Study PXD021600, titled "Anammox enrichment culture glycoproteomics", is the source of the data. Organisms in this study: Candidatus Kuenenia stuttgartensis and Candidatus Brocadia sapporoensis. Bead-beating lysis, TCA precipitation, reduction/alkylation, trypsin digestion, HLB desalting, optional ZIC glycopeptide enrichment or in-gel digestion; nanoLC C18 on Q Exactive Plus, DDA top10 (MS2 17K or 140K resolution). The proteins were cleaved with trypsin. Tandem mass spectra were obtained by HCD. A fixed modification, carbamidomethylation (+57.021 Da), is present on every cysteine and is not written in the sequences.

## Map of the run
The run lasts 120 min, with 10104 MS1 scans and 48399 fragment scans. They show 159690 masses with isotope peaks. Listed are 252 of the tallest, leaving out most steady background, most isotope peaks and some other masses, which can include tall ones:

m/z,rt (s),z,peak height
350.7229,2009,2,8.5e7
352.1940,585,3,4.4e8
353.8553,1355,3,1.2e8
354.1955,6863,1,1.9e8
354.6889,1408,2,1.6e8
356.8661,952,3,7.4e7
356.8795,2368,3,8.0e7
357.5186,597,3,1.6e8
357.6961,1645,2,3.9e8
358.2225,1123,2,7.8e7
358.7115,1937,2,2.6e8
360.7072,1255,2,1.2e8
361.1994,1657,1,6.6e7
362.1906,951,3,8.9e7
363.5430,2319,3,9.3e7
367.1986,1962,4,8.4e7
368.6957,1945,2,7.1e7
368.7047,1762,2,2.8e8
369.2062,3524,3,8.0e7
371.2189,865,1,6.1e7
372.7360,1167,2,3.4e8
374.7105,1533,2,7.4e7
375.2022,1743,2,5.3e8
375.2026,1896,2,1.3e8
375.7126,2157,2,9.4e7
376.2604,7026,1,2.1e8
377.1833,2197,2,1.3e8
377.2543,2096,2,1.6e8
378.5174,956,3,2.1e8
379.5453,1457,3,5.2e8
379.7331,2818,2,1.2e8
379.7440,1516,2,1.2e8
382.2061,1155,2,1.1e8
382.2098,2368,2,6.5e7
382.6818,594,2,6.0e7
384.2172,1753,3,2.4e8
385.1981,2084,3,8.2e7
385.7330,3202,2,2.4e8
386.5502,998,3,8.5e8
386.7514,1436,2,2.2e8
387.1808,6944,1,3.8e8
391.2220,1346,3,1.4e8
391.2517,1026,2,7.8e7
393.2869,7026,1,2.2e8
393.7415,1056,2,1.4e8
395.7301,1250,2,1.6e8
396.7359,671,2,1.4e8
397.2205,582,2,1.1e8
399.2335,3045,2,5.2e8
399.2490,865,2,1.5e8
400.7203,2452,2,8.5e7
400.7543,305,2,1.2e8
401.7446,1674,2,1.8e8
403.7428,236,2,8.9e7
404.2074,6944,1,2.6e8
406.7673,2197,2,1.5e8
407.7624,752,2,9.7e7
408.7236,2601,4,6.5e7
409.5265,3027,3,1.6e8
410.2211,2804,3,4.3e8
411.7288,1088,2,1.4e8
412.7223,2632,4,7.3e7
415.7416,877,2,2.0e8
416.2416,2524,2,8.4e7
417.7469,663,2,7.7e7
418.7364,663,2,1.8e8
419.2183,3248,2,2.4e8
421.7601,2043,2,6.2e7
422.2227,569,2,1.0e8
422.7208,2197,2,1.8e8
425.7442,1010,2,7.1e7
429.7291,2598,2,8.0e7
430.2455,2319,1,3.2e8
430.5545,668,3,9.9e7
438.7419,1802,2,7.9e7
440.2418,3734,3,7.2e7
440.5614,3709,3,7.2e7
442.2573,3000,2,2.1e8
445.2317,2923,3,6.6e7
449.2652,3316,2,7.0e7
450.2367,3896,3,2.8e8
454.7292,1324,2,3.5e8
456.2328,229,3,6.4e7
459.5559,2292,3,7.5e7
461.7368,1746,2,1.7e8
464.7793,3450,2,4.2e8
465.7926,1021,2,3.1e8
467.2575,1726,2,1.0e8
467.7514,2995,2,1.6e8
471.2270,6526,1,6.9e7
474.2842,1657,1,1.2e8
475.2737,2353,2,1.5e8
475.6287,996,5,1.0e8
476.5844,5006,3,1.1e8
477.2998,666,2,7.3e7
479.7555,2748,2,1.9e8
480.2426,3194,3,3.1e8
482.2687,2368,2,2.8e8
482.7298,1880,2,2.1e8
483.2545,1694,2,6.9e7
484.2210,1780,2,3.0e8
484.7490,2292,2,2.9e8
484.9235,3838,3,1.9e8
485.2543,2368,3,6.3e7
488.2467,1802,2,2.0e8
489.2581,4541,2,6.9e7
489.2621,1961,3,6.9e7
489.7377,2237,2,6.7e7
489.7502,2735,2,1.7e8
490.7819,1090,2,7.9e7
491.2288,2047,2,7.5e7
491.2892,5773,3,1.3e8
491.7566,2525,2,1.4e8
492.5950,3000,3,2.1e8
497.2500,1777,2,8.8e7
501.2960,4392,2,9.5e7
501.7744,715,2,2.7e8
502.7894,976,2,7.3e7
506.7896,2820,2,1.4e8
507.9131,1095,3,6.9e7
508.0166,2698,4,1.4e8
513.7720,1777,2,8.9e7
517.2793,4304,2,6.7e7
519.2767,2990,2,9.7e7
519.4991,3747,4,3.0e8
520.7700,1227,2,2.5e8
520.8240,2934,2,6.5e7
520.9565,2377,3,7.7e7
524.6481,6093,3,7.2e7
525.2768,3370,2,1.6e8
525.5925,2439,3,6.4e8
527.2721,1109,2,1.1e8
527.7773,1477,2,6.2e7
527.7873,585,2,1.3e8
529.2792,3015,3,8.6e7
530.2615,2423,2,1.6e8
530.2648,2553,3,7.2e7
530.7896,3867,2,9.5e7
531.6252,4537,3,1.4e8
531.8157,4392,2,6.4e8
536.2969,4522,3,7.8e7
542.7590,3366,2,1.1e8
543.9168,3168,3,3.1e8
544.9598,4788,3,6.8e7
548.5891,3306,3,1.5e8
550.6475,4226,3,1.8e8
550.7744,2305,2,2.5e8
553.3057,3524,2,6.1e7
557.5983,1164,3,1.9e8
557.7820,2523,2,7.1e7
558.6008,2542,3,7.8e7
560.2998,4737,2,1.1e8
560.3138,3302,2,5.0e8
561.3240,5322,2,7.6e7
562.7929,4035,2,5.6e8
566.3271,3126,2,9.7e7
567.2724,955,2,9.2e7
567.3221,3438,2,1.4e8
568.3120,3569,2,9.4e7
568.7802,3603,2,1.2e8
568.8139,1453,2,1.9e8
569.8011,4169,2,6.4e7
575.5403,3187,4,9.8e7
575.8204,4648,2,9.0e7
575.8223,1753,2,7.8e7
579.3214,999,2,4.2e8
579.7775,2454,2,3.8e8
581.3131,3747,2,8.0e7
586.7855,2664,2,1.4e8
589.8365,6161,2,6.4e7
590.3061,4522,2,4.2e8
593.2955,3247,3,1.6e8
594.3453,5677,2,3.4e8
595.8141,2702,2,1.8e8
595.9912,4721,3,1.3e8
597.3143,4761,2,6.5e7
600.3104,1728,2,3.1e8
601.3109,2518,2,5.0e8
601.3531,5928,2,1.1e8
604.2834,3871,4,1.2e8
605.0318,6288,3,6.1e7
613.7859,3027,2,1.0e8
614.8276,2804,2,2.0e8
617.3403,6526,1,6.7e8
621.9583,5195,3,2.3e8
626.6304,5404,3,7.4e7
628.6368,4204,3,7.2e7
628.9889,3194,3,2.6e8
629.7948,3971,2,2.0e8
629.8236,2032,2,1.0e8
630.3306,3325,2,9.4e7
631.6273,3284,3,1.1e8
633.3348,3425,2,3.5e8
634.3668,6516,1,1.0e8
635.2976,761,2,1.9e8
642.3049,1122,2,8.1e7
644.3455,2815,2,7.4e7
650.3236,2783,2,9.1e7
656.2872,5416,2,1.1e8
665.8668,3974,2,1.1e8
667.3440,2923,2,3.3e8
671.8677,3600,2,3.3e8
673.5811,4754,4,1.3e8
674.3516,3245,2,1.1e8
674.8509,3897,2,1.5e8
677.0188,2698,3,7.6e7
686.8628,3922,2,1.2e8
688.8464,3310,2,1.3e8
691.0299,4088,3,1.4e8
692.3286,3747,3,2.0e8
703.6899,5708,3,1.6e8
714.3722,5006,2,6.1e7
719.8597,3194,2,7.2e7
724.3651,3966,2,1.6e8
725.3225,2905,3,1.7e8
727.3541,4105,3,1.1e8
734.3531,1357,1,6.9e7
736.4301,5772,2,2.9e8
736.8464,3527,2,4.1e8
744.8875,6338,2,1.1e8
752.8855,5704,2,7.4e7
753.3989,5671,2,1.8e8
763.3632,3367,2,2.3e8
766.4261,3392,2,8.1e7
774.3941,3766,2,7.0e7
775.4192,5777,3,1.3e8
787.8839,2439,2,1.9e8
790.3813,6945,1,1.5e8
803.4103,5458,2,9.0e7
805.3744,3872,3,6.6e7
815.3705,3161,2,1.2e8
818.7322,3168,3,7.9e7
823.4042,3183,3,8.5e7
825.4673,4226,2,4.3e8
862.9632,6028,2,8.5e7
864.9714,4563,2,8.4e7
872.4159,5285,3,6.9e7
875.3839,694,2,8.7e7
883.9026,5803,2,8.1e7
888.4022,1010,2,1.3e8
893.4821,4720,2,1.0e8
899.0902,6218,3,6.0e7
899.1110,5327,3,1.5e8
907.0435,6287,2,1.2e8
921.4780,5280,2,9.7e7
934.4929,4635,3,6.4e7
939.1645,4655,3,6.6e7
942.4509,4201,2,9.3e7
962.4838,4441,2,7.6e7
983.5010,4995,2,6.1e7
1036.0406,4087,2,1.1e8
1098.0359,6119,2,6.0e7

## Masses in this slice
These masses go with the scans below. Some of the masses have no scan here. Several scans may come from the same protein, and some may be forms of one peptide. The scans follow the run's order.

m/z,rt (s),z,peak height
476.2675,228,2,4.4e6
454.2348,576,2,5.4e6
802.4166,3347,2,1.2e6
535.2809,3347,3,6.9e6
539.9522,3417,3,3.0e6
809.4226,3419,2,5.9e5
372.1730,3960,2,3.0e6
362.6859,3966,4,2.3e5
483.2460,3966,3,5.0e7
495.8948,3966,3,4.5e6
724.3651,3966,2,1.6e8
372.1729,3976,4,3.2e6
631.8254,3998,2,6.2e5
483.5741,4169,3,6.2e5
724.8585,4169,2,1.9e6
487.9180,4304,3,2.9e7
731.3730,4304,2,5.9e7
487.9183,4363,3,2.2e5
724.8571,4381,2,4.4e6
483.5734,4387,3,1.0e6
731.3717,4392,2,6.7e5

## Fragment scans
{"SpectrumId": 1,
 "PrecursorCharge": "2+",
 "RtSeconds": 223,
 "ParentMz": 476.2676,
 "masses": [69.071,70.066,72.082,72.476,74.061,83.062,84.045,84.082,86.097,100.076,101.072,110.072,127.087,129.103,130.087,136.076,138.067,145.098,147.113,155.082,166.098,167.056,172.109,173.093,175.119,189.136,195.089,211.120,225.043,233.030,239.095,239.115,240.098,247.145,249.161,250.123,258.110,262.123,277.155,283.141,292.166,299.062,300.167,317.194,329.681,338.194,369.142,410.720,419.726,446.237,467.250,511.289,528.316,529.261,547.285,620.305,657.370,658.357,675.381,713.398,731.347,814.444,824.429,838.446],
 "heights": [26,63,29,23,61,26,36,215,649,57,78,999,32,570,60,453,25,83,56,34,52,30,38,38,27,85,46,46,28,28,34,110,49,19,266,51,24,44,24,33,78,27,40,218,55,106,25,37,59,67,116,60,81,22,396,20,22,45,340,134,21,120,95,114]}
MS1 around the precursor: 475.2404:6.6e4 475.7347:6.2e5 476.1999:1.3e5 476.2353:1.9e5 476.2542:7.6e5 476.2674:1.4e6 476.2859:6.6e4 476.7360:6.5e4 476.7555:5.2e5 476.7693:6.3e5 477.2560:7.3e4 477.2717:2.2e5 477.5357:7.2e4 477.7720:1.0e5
Assignment: IYKTEQR[+14.0157] (0.90)
Protein: Small soluble cyt c (naxL, Q1Q7P4, Kuenenia stuttgartiensis)
Fragment ions: imm T = 74.061; imm E-H2O = 84.045; imm K-NH3 = 84.082; imm L/I = 86.097; imm Q = 101.072; imm Y = 136.076; y1-NH3 = 172.109; y1 = 189.136; int EQ-H2O = 240.098; a2 = 249.161; int EQ = 258.110; b2 = 277.155; int YK = 292.166; y2-NH3 = 300.167; y2 = 317.194; y5-NH3++ = 329.681; y5++ = 338.194; y6-H2O++ = 410.720; y6++ = 419.726; y3 = 446.237; y4 = 547.285; y5-H2O = 657.370; y5-NH3 = 658.357; y5 = 675.381; y6 = 838.446

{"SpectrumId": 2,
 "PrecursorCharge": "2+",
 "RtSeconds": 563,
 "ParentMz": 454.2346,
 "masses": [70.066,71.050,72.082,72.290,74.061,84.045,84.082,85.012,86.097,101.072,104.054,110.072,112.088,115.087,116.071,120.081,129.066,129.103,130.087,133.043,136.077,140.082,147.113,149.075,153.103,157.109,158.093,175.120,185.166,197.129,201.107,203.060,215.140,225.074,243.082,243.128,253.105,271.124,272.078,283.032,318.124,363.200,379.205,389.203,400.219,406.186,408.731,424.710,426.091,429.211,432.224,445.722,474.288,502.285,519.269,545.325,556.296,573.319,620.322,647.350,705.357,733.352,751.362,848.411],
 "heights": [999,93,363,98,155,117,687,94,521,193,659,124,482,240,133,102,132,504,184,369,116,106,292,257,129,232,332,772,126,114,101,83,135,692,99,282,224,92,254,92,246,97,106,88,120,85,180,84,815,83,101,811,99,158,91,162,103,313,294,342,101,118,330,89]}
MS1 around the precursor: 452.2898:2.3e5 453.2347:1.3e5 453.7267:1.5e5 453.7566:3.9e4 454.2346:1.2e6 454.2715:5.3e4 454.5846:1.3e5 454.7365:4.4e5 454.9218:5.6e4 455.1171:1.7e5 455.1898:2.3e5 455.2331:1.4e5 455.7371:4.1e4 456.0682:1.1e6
Assignment: RMTIACR (0.99)
Protein: Small soluble cyt c (naxL, Q1Q7P4, Kuenenia stuttgartiensis)
Fragment ions: imm T = 74.061; imm L/I = 86.097; imm M = 104.054; imm R-NH3 = 112.088; imm C(cam) = 133.043; y1-H2O = 157.109; y1-NH3 = 158.093; y1 = 175.120; b4-NH3++ = 243.128; b2-NH3 = 271.124; y2-NH3 = 318.124; b3 = 389.203; y3 = 406.186; prec-NH3++ = 445.722; a4 = 474.288; b4 = 502.285; y4 = 519.269; a5 = 545.325; b5-NH3 = 556.296; b5 = 573.319; y5 = 620.322; a6 = 705.357; b6 = 733.352; y6 = 751.362

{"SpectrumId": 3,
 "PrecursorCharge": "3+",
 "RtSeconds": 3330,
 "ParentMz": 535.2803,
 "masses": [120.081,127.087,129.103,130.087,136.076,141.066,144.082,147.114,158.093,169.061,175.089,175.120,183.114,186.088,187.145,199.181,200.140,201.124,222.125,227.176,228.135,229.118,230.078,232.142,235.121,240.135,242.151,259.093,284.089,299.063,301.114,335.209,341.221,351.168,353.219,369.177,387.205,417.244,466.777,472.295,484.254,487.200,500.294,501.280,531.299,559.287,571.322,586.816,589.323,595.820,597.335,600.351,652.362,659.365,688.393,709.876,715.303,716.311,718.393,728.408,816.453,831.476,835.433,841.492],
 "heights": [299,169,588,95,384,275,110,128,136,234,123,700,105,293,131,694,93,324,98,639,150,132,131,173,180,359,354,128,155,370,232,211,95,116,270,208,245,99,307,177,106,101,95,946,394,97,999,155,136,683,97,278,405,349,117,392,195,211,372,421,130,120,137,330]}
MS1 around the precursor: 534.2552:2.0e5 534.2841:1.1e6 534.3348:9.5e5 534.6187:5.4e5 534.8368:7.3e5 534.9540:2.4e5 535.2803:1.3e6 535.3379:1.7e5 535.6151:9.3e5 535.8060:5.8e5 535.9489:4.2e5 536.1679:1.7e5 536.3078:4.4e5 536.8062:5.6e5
Assignment: ANDLEEVQVQFRR (0.99)
Protein: Small soluble cyt c (naxL, Q1Q7P4, Kuenenia stuttgartiensis)
Fragment ions: imm F = 120.081; a2 = 158.093; b2-NH3 = 169.061; y1 = 175.120; b2 = 186.088; b3-NH3 = 284.089; b3 = 301.114; y6++ = 417.244; y7++ = 466.777; y8++ = 531.299; y9-H2O++ = 586.816; y4-NH3 = 589.323; y9++ = 595.820; y10++ = 652.362; y5-NH3 = 688.393; y11++ = 709.876; y6-NH3 = 816.453

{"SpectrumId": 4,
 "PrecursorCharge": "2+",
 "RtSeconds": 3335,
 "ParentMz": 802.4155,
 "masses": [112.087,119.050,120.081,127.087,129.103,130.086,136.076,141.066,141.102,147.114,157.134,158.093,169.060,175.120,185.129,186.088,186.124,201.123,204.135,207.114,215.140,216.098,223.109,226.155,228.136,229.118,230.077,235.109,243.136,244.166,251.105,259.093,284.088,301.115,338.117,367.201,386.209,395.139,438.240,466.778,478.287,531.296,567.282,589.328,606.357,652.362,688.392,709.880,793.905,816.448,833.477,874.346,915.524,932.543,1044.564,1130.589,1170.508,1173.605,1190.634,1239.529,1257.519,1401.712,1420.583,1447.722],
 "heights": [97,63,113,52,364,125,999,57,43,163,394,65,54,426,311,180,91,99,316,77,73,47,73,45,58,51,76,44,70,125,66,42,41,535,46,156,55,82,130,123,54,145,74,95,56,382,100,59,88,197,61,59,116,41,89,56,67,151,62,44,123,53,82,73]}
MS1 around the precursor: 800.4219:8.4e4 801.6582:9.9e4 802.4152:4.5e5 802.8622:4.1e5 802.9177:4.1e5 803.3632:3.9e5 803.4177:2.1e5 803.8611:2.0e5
The same neutral mass as scan 3, in a different charge state and at about the same time. Recurring here: scan 3's b2, b3, y1, y7++, y8++, y10++ and y11++.
Assignment: ANDLEEVQVQFRR (0.99)
Protein: Small soluble cyt c (naxL, Q1Q7P4, Kuenenia stuttgartiensis)
Fragment ions: imm R-NH3 = 112.087; imm F = 120.081; a2 = 158.093; b2-NH3 = 169.060; y1 = 175.120; b2 = 186.088; b3-NH3 = 284.088; b3 = 301.115; y7++ = 466.778; y3 = 478.287; y8++ = 531.296; y4-NH3 = 589.328; y4 = 606.357; y10++ = 652.362; y5-NH3 = 688.392; y11++ = 709.880; prec-NH3++ = 793.905; y6-NH3 = 816.448; y6 = 833.477; y7-NH3 = 915.524; y7 = 932.543; y8-NH3 = 1044.564; y9-NH3 = 1173.605; y9 = 1190.634; y11-NH3 = 1401.712

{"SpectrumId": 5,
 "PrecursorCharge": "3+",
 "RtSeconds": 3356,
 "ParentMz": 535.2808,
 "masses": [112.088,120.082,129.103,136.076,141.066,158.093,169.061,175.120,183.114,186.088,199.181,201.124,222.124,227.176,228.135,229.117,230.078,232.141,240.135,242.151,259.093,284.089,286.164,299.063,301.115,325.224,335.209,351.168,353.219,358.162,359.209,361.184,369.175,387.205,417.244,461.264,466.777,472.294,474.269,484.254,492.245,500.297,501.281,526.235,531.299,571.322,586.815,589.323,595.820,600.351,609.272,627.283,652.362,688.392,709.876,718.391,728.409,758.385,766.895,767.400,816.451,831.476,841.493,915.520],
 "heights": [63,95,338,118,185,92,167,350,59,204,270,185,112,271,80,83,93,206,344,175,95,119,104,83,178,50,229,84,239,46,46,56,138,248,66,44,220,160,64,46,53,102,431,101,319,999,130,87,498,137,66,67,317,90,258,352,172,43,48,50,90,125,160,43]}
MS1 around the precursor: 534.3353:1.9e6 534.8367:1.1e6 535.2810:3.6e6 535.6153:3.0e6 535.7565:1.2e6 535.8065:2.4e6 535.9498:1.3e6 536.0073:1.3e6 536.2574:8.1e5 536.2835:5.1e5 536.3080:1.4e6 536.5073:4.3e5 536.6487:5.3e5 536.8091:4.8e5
Same precursor as scan 3 and at about the same time. Shared peaks include that scan's b3, y1, y6++, y7++, y8++, y9++, y10++ and y11++.
Assignment: ANDLEEVQVQFRR (0.99)
Protein: Small soluble cyt c (naxL, Q1Q7P4, Kuenenia stuttgartiensis)
Fragment ions: imm R-NH3 = 112.088; imm F = 120.082; a2 = 158.093; b2-NH3 = 169.061; y1 = 175.120; b2 = 186.088; b3-NH3 = 284.089; b3 = 301.115; int DLE = 358.162; y6++ = 417.244; y3-NH3 = 461.264; y7++ = 466.777; y8++ = 531.299; y9-H2O++ = 586.815; y4-NH3 = 589.323; y9++ = 595.820; y10++ = 652.362; y5-NH3 = 688.392; y11++ = 709.876; y12-NH3++ = 758.385; y12++ = 766.895; y12++ isotope = 767.400; y6-NH3 = 816.451; y7-NH3 = 915.520

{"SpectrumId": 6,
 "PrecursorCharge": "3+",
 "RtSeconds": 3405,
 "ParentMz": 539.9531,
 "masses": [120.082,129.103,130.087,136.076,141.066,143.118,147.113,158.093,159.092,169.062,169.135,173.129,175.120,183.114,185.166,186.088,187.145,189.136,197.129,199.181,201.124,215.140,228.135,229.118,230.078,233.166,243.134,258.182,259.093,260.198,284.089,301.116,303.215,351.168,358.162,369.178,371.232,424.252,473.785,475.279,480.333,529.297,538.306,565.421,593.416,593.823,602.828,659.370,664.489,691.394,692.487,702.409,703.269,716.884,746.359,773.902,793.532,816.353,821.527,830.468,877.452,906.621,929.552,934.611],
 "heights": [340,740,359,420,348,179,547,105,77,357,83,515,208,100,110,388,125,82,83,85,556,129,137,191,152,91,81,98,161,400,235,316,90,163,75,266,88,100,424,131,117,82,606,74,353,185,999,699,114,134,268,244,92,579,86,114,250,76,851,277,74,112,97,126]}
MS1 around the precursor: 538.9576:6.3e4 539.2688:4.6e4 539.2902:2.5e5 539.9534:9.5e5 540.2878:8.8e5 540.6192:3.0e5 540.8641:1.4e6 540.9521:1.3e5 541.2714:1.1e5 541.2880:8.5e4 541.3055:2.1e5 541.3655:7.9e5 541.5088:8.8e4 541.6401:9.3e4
Against scan 5, this peptide measures about 14.02 Da heavier. Recurring here: scan 5's b2, b3 and y1. Shifted by that mass, divided by the ion's charge: scan 5's y6++ to 424.252, y7++ to 473.785, y8++ to 538.306, y9++ to 602.828, y10++ to 659.370.
Assignment: ANDLEEVQVQFR[+14.0157]R (0.85)
Protein: Small soluble cyt c (naxL, Q1Q7P4, Kuenenia stuttgartiensis)
Fragment ions: imm F = 120.082; a2 = 158.093; b2-NH3 = 169.062; y1 = 175.120; b2 = 186.088; int DL-CO = 201.124; int LE-CO = 215.140; int VQ = 228.135; int DL = 229.118; int ND = 230.078; int LE = 243.134; int EE = 259.093; b3-NH3 = 284.089; b3 = 301.116; int DLE = 358.162; y6++ = 424.252; y7++ = 473.785; y3-NH3 = 475.279; y8-H2O++ = 529.297; y8++ = 538.306; y9-H2O++ = 593.823; y9++ = 602.828; y10++ = 659.370; y5-NH3 = 702.409; y11++ = 716.884; y12++ = 773.902; y6-NH3 = 830.468

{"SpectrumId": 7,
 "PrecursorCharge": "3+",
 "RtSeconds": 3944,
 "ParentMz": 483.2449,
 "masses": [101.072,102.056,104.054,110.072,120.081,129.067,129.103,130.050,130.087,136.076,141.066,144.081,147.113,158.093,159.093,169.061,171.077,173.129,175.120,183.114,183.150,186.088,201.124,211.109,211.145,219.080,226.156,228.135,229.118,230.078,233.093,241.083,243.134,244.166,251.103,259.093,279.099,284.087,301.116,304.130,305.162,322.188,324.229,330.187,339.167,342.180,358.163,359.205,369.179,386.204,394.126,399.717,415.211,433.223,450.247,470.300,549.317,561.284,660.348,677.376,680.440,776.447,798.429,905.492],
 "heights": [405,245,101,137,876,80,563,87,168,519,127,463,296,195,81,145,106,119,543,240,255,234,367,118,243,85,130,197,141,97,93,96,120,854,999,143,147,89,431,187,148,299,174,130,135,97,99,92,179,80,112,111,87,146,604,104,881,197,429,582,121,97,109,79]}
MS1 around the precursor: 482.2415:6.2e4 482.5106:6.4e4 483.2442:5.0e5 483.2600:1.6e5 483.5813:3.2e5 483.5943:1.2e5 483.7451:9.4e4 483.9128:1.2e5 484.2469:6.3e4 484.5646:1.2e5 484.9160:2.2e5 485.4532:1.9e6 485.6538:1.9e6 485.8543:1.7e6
Compared with scan 4, the neutral mass is about 156.10 Da lighter. Shared peaks include that scan's b2, b3 and y1. Shifted by that mass: that scan's y3 to 322.188 (y2 here), y4 to 450.247 (y3 here), y6 to 677.376 (y5 here), y7 to 776.447 (y6 here).
Assignment: ANDLEEVQVQFR (0.99)
Protein: Small soluble cyt c (naxL, Q1Q7P4, Kuenenia stuttgartiensis)
Fragment ions: imm Q = 101.072; imm E = 102.056; imm F = 120.081; a2 = 158.093; b2-NH3 = 169.061; y1 = 175.120; b2 = 186.088; b3-NH3 = 284.087; b3 = 301.116; y2-NH3 = 305.162; y2 = 322.188; int DLE = 358.163; y3-NH3 = 433.223; y3 = 450.247; y4 = 549.317; y5-NH3 = 660.348; y5 = 677.376; y6 = 776.447; y7 = 905.492

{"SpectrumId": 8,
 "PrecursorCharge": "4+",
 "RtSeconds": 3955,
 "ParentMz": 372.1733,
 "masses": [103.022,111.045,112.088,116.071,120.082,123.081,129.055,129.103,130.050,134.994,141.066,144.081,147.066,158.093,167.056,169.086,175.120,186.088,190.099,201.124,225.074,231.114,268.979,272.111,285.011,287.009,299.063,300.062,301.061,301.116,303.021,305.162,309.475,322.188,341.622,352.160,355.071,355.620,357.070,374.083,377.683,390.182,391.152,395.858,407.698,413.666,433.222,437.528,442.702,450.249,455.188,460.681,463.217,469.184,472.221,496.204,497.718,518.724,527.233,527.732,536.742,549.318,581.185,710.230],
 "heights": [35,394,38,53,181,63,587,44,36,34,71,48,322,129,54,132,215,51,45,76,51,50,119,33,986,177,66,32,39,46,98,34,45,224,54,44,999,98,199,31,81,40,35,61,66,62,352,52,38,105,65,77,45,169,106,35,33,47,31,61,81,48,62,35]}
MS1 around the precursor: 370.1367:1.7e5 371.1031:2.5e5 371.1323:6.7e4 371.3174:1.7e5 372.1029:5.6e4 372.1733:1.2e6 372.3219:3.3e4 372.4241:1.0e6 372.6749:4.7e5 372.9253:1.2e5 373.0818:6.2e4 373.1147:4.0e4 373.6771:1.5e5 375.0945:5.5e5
Relative to scan 7, the neutral mass is about 37.95 Da heavier. Shared peaks include that scan's b2, b3, y1, y2, y3 and y4.
Assignment: ANDLEEVQVQFR with a calcium ion in place of two protons (+37.947 Da); the site is not settled (0.90)
Protein: Small soluble cyt c (naxL, Q1Q7P4, Kuenenia stuttgartiensis)
Fragment ions: imm R-NH3 = 112.088; imm F = 120.082; a2 = 158.093; y1 = 175.120; b2 = 186.088; b3 = 301.116; y2-NH3 = 305.162; y2 = 322.188; y3-NH3 = 433.222; y3 = 450.249; y8-H2O++ = 527.732; y8++ = 536.742; y4 = 549.318; b5 = 581.185; b6 = 710.230

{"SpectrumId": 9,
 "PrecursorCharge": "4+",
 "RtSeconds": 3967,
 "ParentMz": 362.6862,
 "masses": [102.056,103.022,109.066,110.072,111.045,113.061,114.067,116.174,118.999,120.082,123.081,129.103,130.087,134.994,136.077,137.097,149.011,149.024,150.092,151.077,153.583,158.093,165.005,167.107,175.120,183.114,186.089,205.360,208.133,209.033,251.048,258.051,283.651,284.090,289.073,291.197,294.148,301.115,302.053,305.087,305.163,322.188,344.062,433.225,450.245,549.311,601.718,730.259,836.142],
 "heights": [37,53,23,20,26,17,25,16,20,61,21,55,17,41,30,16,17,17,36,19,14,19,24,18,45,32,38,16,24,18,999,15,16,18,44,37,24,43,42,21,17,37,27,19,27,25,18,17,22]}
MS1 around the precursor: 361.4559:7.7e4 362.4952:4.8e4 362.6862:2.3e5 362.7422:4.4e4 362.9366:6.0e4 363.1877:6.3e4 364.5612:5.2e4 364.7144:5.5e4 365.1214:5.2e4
Same neutral mass as scan 7, in a different charge state and at about the same time. Recurring here: scan 7's b2, b3, y1, y2, y3 and y4.
Assignment: ANDLEEVQVQFR (0.99)
Protein: Small soluble cyt c (naxL, Q1Q7P4, Kuenenia stuttgartiensis)
Fragment ions: imm E = 102.056; imm F = 120.082; a2 = 158.093; y1 = 175.120; b2 = 186.089; b3-NH3 = 284.090; b3 = 301.115; y2-NH3 = 305.163; y2 = 322.188; y3-NH3 = 433.225; y3 = 450.245; y4 = 549.311

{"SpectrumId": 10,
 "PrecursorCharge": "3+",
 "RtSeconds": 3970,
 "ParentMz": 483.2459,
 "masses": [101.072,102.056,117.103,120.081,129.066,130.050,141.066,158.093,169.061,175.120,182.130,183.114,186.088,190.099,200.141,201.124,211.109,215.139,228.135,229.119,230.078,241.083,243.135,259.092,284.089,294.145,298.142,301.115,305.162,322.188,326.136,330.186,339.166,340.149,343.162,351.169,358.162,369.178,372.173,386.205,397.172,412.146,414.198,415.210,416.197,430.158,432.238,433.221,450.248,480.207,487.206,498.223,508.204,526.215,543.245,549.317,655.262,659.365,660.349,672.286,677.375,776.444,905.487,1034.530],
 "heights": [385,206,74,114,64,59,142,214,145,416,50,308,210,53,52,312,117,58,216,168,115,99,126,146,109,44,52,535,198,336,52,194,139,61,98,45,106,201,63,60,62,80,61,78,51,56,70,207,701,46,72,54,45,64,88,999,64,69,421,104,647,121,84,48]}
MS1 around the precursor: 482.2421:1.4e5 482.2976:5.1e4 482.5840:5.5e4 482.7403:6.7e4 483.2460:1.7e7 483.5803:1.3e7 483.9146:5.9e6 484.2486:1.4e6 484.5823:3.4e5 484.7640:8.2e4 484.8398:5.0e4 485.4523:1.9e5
The same neutral mass as scan 9, in a different charge state and at about the same time. Recurring here: that scan's b2, b3, y1, y2, y3 and y4.
Assignment: ANDLEEVQVQFR (0.99)
Protein: Small soluble cyt c (naxL, Q1Q7P4, Kuenenia stuttgartiensis)
Fragment ions: imm Q = 101.072; imm E = 102.056; imm F = 120.081; a2 = 158.093; b2-NH3 = 169.061; y1 = 175.120; b2 = 186.088; int VQ-CO = 200.141; int DL-CO = 201.124; int LE-CO = 215.139; int VQ = 228.135; int DL = 229.119; int ND = 230.078; int EE-H2O = 241.083; int LE = 243.135; int EE = 259.092; b3-NH3 = 284.089; b3 = 301.115; y2-NH3 = 305.162; y2 = 322.188; int DLE-H2O = 340.149; int NDL = 343.162; int DLE = 358.162; a4 = 386.205; b4-NH3 = 397.172; b4 = 414.198; y3-H2O = 432.238; y3-NH3 = 433.221; y3 = 450.248; int DLEE = 487.206; b5-NH3 = 526.215; b5 = 543.245; y4 = 549.317; b6-NH3 = 655.262; y5-NH3 = 660.349; b6 = 672.286; y5 = 677.375; y6 = 776.444; y7 = 905.487; y8 = 1034.530

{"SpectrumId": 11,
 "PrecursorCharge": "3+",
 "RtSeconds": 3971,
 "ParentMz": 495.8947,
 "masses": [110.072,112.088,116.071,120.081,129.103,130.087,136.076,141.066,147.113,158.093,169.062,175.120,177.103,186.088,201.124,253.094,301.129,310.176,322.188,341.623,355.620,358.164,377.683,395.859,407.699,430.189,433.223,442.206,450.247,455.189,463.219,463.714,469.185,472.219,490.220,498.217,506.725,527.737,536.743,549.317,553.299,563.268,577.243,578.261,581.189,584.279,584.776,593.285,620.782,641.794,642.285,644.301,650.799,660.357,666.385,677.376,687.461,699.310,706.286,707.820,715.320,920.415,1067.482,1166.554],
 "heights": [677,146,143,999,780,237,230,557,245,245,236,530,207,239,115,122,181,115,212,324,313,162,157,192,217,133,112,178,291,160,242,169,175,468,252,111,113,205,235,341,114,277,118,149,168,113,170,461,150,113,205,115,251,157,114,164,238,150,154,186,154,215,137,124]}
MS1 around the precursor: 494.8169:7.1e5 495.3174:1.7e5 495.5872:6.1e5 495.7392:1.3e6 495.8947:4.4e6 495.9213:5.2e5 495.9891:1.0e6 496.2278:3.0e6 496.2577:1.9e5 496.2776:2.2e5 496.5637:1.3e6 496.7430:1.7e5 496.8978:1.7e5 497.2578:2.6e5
Same neutral mass and time as scan 8, whose b2, b5, y2, y3, y4 and y8++ are here too. So this is probably the same peptide, though this scan can't settle it alone.
Assignment: no peptide assigned

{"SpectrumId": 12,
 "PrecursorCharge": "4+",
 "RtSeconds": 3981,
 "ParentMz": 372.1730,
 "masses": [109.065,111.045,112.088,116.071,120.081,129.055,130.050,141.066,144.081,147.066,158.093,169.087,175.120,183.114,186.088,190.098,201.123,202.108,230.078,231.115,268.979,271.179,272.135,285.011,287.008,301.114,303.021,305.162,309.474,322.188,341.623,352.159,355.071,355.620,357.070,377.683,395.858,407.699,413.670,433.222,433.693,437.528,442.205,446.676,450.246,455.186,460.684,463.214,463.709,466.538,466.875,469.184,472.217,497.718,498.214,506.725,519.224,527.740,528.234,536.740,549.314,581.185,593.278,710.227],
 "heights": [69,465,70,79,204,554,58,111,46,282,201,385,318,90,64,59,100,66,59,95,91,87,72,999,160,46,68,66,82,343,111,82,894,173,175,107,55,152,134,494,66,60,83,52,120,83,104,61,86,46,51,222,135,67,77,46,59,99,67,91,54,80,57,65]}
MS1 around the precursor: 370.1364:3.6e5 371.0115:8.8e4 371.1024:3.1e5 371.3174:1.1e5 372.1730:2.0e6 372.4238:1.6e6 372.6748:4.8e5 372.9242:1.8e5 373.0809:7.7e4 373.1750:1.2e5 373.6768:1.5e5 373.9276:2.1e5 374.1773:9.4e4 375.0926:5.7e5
The same precursor as scan 8 and at about the same time. Shared peaks include that scan's b3, b5, b6, y1, y2, y3, y4 and y8++.
Assignment: ANDLEEVQVQFR plus a calcium ion in place of two protons (+37.947 Da), site not determined (0.90)
Protein: Small soluble cyt c (naxL, Q1Q7P4, Kuenenia stuttgartiensis)
Fragment ions: imm R-NH3 = 112.088; imm F = 120.081; a2 = 158.093; y1 = 175.120; b2 = 186.088; b3 = 301.114; y2-NH3 = 305.162; y2 = 322.188; y3-NH3 = 433.222; y3 = 450.246; y8-H2O++ = 527.740; y8-NH3++ = 528.234; y8++ = 536.740; y4 = 549.314; b5 = 581.185; y9++ = 593.278; b6 = 710.227

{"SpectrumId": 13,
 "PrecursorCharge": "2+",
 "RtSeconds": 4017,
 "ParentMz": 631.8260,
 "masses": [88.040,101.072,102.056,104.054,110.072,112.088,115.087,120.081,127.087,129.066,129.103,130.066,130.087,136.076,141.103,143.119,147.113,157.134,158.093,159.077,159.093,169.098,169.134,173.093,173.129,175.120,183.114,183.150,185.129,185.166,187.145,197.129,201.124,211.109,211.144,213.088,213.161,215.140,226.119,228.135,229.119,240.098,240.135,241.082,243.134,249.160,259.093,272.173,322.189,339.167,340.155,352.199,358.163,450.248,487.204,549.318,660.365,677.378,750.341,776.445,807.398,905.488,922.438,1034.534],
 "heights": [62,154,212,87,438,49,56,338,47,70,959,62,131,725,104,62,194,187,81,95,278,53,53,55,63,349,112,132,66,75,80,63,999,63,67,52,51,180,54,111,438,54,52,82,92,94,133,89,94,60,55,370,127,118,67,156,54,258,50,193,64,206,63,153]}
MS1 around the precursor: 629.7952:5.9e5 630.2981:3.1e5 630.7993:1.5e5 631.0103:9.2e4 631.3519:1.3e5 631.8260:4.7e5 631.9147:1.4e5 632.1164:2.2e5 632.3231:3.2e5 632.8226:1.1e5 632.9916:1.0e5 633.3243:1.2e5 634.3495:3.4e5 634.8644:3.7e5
Against scan 7, this peptide measures about 185.08 Da lighter. The peaks in common include that scan's y1, y2, y3, y4, y5, y6 and y7.
Assignment: DLEEVQVQFR (0.99)
Protein: Small soluble cyt c (naxL, Q1Q7P4, Kuenenia stuttgartiensis)
Fragment ions: a1 = 88.040; imm Q = 101.072; imm E = 102.056; imm R-NH3 = 112.088; imm F = 120.081; y1-NH3 = 158.093; y1 = 175.120; a2 = 201.124; b2-H2O = 211.109; b2 = 229.119; y2 = 322.189; b3-H2O = 340.155; b3 = 358.163; y3 = 450.248; b4 = 487.204; y4 = 549.318; y5 = 677.378; y6 = 776.445; y7 = 905.488; y8 = 1034.534

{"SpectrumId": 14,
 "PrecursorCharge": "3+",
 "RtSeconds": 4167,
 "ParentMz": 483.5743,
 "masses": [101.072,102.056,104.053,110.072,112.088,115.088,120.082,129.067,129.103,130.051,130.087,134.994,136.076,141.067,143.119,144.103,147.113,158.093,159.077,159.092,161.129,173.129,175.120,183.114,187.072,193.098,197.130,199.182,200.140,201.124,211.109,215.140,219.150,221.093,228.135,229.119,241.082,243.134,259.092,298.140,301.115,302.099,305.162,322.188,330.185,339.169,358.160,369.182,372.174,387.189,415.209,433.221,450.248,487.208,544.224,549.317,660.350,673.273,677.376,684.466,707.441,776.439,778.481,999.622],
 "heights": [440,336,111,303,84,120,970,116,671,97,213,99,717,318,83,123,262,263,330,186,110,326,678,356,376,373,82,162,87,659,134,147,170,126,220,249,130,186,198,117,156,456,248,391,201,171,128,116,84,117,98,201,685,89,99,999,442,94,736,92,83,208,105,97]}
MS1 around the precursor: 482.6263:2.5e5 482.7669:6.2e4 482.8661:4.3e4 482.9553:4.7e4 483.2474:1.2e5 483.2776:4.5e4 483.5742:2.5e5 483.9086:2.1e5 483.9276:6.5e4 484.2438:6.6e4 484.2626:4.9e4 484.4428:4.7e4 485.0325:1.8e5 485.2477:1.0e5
Relative to scan 10, this peptide measures about 0.99 Da heavier. Shared peaks include scan 10's y1, y2, y3, y4, y5 and y6. Shifted by that mass: that scan's b2 to 187.072, b3 to 302.099, b5 to 544.224, b6 to 673.273.
Assignment: AN[+0.9840]DLEEVQVQFR (0.98)
Protein: Small soluble cyt c (naxL, Q1Q7P4, Kuenenia stuttgartiensis)
Fragment ions: imm Q = 101.072; imm E = 102.056; imm R-NH3 = 112.088; imm F = 120.082; y1-NH3 = 158.093; a2 = 159.077; y1 = 175.120; b2 = 187.072; int VQ-CO = 200.140; int DL-CO = 201.124; int LE-CO = 215.140; int VQ = 228.135; int DL = 229.119; int EE-H2O = 241.082; int LE = 243.134; int EE = 259.092; b3 = 302.099; y2-NH3 = 305.162; y2 = 322.188; int DLE = 358.160; y3-NH3 = 433.221; y3 = 450.248; int DLEE = 487.208; b5 = 544.224; y4 = 549.317; y5-NH3 = 660.350; b6 = 673.273; y5 = 677.376; y6 = 776.439

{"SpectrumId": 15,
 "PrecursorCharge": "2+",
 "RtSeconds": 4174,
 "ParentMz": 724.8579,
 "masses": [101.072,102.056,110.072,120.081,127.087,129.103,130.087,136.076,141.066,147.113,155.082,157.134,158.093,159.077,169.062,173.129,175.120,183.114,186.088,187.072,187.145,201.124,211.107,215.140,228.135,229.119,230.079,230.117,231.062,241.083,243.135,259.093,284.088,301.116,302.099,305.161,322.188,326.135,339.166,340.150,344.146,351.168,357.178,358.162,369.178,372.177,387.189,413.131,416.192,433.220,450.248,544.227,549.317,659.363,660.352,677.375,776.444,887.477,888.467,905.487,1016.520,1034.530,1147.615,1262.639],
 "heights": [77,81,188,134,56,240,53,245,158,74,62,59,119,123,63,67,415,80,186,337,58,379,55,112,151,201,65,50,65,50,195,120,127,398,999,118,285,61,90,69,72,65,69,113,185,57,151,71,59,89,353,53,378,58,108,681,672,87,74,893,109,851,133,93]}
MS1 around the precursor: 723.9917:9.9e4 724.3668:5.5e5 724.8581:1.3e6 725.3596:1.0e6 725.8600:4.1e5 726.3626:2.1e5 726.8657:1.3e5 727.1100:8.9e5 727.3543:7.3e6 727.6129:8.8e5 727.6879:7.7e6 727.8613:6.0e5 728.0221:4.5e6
The same neutral mass as scan 14, at another charge and at about the same time. Shared peaks include scan 14's b3, b5, y1, y2, y3, y4, y5 and y6.
Assignment: AN[+0.9840]DLEEVQVQFR (0.98)
Protein: Small soluble cyt c (naxL, Q1Q7P4, Kuenenia stuttgartiensis)
Fragment ions: imm Q = 101.072; imm E = 102.056; imm F = 120.081; y1-NH3 = 158.093; a2 = 159.077; b2-H2O = 169.062; y1 = 175.120; b2 = 187.072; int DL-CO = 201.124; int LE-CO = 215.140; int VQ = 228.135; int DL = 229.119; int N[+0.9840]D = 231.062; int EE-H2O = 241.083; int LE = 243.135; int EE = 259.093; b3-H2O = 284.088; b3 = 302.099; y2-NH3 = 305.161; y2 = 322.188; int EVQ-H2O = 339.166; int DLE-H2O = 340.150; int N[+0.9840]DL = 344.146; int EVQ = 357.178; int DLE = 358.162; int LEE = 372.177; y3-NH3 = 433.220; y3 = 450.248; b5 = 544.227; y4 = 549.317; y5-NH3 = 660.352; y5 = 677.375; y6 = 776.444; y7-H2O = 887.477; y7-NH3 = 888.467; y7 = 905.487; y8-H2O = 1016.520; y8 = 1034.530; y9 = 1147.615; y10 = 1262.639

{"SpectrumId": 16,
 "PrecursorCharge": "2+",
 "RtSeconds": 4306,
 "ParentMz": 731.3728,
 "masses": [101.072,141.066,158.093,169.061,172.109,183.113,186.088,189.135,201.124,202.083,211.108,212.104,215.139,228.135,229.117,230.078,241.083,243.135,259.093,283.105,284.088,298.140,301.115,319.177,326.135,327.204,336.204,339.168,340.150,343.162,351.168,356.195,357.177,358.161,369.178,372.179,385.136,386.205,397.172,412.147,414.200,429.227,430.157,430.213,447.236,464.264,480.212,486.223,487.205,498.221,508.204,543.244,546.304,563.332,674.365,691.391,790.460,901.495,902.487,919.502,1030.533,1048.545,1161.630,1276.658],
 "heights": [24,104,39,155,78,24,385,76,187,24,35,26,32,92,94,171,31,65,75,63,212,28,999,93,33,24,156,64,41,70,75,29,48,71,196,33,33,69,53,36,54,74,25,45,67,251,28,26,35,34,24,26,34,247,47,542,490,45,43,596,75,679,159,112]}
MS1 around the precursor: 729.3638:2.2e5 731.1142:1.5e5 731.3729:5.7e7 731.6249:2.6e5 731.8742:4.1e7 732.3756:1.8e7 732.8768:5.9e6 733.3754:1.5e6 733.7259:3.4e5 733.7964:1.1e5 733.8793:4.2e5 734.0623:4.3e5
Against scan 10, the neutral mass is about 14.02 Da heavier. Shared peaks include scan 10's b2, b3, b4 and b5. Moved by the same mass: that scan's y1 to 189.135, y2 to 336.204, y3 to 464.264, y4 to 563.332, y5 to 691.391.
Assignment: ANDLEEVQVQFR[+14.0157] (0.90)
Protein: Small soluble cyt c (naxL, Q1Q7P4, Kuenenia stuttgartiensis)
Fragment ions: imm Q = 101.072; a2 = 158.093; b2-NH3 = 169.061; y1-NH3 = 172.109; b2 = 186.088; y1 = 189.135; int DL-CO = 201.124; int ND-CO = 202.083; int LE-CO = 215.139; int VQ = 228.135; int DL = 229.117; int ND = 230.078; int EE-H2O = 241.083; int LE = 243.135; int EE = 259.093; b3-H2O = 283.105; b3-NH3 = 284.088; b3 = 301.115; y2-NH3 = 319.177; int VQV = 327.204; y2 = 336.204; int EVQ-H2O = 339.168; int DLE-H2O = 340.150; int NDL = 343.162; int QVQ = 356.195; int EVQ = 357.177; int DLE = 358.161; int LEE = 372.179; a4 = 386.205; b4-NH3 = 397.172; b4 = 414.200; y3-NH3 = 447.236; y3 = 464.264; int EEVQ = 486.223; int DLEE = 487.205; b5 = 543.244; y4-NH3 = 546.304; y4 = 563.332; y5-NH3 = 674.365; y5 = 691.391; y6 = 790.460; y7-H2O = 901.495; y7 = 919.502; y8-H2O = 1030.533; y8 = 1048.545; y9 = 1161.630; y10 = 1276.658

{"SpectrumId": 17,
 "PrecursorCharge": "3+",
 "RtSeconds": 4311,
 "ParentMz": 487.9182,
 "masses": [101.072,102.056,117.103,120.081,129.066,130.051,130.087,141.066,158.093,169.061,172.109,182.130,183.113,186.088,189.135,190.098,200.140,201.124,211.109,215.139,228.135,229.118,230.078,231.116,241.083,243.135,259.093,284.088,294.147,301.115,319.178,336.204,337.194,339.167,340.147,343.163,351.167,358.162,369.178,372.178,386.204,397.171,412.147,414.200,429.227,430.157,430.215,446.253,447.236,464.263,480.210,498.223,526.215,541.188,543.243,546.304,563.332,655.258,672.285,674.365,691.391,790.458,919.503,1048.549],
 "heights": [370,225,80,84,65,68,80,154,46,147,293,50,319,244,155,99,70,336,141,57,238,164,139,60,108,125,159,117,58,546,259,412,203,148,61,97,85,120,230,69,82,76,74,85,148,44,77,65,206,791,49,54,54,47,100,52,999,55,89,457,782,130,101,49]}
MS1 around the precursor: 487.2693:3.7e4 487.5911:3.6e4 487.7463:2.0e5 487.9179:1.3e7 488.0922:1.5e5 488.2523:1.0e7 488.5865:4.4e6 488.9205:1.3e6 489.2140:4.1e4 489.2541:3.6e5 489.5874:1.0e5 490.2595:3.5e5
Same neutral mass as scan 16, at another charge and at about the same time. Shared peaks include that scan's y1, y2, y3, y4, y5, y6, y7 and y8.
Assignment: ANDLEEVQVQFR[+14.0157] (0.90)
Protein: Small soluble cyt c (naxL, Q1Q7P4, Kuenenia stuttgartiensis)
Fragment ions: imm Q = 101.072; imm E = 102.056; imm F = 120.081; a2 = 158.093; b2-NH3 = 169.061; y1-NH3 = 172.109; b2 = 186.088; y1 = 189.135; int VQ-CO = 200.140; int DL-CO = 201.124; int LE-CO = 215.139; int VQ = 228.135; int DL = 229.118; int ND = 230.078; int EE-H2O = 241.083; int LE = 243.135; int EE = 259.093; b3-NH3 = 284.088; b3 = 301.115; y2-NH3 = 319.178; y2 = 336.204; int NDL = 343.163; int DLE = 358.162; int LEE = 372.178; a4 = 386.204; b4-NH3 = 397.171; b4 = 414.200; y3-H2O = 446.253; y3-NH3 = 447.236; y3 = 464.263; b5-NH3 = 526.215; b5 = 543.243; y4-NH3 = 546.304; y4 = 563.332; b6-NH3 = 655.258; b6 = 672.285; y5-NH3 = 674.365; y5 = 691.391; y6 = 790.458; y7 = 919.503; y8 = 1048.549

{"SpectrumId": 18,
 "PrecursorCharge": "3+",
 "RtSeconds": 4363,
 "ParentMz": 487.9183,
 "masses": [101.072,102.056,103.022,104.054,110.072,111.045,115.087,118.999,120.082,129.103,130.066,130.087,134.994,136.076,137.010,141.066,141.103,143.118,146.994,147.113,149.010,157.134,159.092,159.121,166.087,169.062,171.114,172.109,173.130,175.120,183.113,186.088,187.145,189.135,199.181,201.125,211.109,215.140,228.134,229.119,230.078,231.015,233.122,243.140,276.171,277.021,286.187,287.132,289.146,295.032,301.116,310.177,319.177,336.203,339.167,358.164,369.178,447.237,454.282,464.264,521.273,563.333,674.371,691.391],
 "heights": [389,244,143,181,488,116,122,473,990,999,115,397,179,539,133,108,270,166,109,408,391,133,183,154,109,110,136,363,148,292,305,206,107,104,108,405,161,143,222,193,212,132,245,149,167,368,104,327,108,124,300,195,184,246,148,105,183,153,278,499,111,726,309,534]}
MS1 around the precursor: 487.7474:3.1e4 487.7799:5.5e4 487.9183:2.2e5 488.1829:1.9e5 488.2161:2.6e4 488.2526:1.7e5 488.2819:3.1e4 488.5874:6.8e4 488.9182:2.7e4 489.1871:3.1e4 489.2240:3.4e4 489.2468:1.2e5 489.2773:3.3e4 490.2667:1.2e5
Same precursor as scan 17. Recurring here: that scan's b2, b3, y1, y2, y3, y4 and y5.
Assignment: ANDLEEVQVQFR[+14.0157] (0.85)
Protein: Small soluble cyt c (naxL, Q1Q7P4, Kuenenia stuttgartiensis)
Fragment ions: imm Q = 101.072; imm E = 102.056; imm F = 120.082; b2-NH3 = 169.062; y1-NH3 = 172.109; b2 = 186.088; y1 = 189.135; b3 = 301.116; y2-NH3 = 319.177; y2 = 336.203; int DLE = 358.164; y3-NH3 = 447.237; y3 = 464.264; y4 = 563.333; y5-NH3 = 674.371; y5 = 691.391

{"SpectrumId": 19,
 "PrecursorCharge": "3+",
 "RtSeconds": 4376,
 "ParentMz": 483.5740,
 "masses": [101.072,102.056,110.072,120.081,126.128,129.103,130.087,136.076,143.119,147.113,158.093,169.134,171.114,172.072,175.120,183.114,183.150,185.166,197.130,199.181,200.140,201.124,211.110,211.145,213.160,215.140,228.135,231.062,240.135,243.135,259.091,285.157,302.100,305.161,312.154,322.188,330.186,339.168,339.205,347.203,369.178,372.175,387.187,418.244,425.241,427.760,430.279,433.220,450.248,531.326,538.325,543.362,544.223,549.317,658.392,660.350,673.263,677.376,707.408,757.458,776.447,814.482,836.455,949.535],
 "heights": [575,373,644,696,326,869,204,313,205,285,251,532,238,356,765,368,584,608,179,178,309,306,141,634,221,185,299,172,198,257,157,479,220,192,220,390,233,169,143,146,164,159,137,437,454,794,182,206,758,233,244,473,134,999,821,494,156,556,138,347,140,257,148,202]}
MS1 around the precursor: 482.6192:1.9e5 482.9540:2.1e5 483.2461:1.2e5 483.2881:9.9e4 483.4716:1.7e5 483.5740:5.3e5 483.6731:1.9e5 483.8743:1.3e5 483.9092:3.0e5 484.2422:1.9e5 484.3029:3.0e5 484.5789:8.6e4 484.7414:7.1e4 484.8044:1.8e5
The same precursor as scan 14, but 3 min later. The peaks in common include scan 14's b3, b5, y1, y2, y3, y4, y5 and y6.
Assignment: AN[+0.9840]DLEEVQVQFR (0.98)
Protein: Small soluble cyt c (naxL, Q1Q7P4, Kuenenia stuttgartiensis)
Fragment ions: imm Q = 101.072; imm E = 102.056; imm F = 120.081; y1-NH3 = 158.093; y1 = 175.120; b3 = 302.100; y2-NH3 = 305.161; y2 = 322.188; y3-NH3 = 433.220; y3 = 450.248; b5 = 544.223; y4 = 549.317; y5-NH3 = 660.350; y5 = 677.376; y6 = 776.447

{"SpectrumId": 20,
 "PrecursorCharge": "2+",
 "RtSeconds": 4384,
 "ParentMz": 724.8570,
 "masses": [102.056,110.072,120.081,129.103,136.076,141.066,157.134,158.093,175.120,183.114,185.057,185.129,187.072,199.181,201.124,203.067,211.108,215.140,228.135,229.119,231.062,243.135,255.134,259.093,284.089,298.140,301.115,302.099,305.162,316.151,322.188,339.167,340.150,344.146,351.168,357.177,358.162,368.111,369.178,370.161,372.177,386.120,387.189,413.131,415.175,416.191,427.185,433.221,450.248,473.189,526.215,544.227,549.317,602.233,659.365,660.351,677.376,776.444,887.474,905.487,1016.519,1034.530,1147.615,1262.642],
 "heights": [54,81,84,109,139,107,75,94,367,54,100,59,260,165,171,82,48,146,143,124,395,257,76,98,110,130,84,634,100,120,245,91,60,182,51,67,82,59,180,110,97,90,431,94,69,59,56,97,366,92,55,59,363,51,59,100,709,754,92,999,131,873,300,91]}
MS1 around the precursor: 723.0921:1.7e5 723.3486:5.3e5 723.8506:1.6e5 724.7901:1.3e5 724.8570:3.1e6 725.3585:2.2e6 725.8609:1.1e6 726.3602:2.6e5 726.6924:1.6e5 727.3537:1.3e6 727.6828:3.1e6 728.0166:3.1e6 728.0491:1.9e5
Same neutral mass as scan 19, at another charge and at about the same time. Shared peaks include that scan's b3, b5, y1, y2, y3, y4, y5 and y6.
Assignment: AN[+0.9840]DLEEVQVQFR (0.98)
Protein: Small soluble cyt c (naxL, Q1Q7P4, Kuenenia stuttgartiensis)
Fragment ions: imm E = 102.056; imm F = 120.081; y1-NH3 = 158.093; y1 = 175.120; b2 = 187.072; int DL-CO = 201.124; int N[+0.9840]D-CO = 203.067; int LE-CO = 215.140; int VQ = 228.135; int DL = 229.119; int N[+0.9840]D = 231.062; int LE = 243.135; int EE = 259.093; b3-H2O = 284.089; b3 = 302.099; y2-NH3 = 305.162; y2 = 322.188; int EVQ-H2O = 339.167; int DLE-H2O = 340.150; int N[+0.9840]DL = 344.146; int EVQ = 357.177; int DLE = 358.162; int LEE = 372.177; y3-NH3 = 433.221; y3 = 450.248; int N[+0.9840]DLE = 473.189; b5-H2O = 526.215; b5 = 544.227; y4 = 549.317; y5-NH3 = 660.351; y5 = 677.376; y6 = 776.444; y7-H2O = 887.474; y7 = 905.487; y8-H2O = 1016.519; y8 = 1034.530; y9 = 1147.615; y10 = 1262.642

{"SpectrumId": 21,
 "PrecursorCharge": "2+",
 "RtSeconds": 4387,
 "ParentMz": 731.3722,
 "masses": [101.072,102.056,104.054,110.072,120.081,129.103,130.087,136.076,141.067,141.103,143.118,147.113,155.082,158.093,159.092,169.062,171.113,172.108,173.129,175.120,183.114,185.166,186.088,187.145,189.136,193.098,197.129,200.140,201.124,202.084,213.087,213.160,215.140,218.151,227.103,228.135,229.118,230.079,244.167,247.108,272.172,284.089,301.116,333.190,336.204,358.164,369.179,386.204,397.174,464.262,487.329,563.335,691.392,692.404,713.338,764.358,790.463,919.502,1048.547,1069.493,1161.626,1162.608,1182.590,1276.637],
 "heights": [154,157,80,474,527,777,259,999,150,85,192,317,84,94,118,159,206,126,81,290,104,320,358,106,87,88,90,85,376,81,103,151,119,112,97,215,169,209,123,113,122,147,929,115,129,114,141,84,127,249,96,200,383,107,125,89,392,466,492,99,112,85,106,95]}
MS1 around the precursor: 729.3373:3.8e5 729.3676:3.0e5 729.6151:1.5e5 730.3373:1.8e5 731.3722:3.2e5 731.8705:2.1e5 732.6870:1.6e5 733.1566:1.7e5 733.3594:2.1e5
Same precursor as scan 16. Recurring here: that scan's y2, y3, y4, y5, y6, y7, y8 and y9.
Assignment: ANDLEEVQVQFR[+14.0157] (0.85)
Protein: Small soluble cyt c (naxL, Q1Q7P4, Kuenenia stuttgartiensis)
Fragment ions: imm Q = 101.072; imm E = 102.056; imm F = 120.081; a2 = 158.093; b2-NH3 = 169.062; y1-NH3 = 172.108; b2 = 186.088; y1 = 189.136; b3-NH3 = 284.089; b3 = 301.116; y2 = 336.204; int DLE = 358.164; b4-NH3 = 397.174; y3 = 464.262; y4 = 563.335; y5 = 691.392; y6 = 790.463; y7 = 919.502; y8 = 1048.547; y9 = 1161.626

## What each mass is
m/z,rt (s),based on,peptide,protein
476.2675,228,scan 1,IYKTEQR[+14.0157],naxL
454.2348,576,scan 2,RMTIACR,naxL
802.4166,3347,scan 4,ANDLEEVQVQFRR,naxL
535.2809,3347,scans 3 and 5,ANDLEEVQVQFRR,naxL
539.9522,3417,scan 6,ANDLEEVQVQFR[+14.0157]R,naxL
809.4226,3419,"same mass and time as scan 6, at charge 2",ANDLEEVQVQFR[+14.0157]R,naxL
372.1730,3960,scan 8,"ANDLEEVQVQFR, carrying a calcium ion in place of two protons (+37.947 Da) at an undetermined site",naxL
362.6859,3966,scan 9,ANDLEEVQVQFR,naxL
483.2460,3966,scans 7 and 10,ANDLEEVQVQFR,naxL
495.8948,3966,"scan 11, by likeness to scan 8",ANDLEEVQVQFR with a calcium ion in place of two protons (+37.947 Da); the site is not settled,naxL
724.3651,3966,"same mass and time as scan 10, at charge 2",ANDLEEVQVQFR,naxL
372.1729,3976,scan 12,ANDLEEVQVQFR with a calcium ion in place of two protons (+37.947 Da) (unlocalised),naxL
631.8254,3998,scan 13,DLEEVQVQFR,naxL
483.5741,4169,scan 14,AN[+0.9840]DLEEVQVQFR,naxL
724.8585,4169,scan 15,AN[+0.9840]DLEEVQVQFR,naxL
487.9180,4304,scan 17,ANDLEEVQVQFR[+14.0157],naxL
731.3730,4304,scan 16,ANDLEEVQVQFR[+14.0157],naxL
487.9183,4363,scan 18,ANDLEEVQVQFR[+14.0157],naxL
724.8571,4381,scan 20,AN[+0.9840]DLEEVQVQFR,naxL
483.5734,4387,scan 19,AN[+0.9840]DLEEVQVQFR,naxL
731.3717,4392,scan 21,ANDLEEVQVQFR[+14.0157],naxL

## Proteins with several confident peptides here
- Scans 1, 2, 3, 4, 5, 6, 7, 8, 9, 10, 12, 13, 14, 15, 16, 17, 18, 19, 20 and 21: 5 peptides of Small soluble cyt c (naxL, Q1Q7P4, Kuenenia stuttgartiensis). These scans cover residues 103-121 and 126-132 of its 135 residues.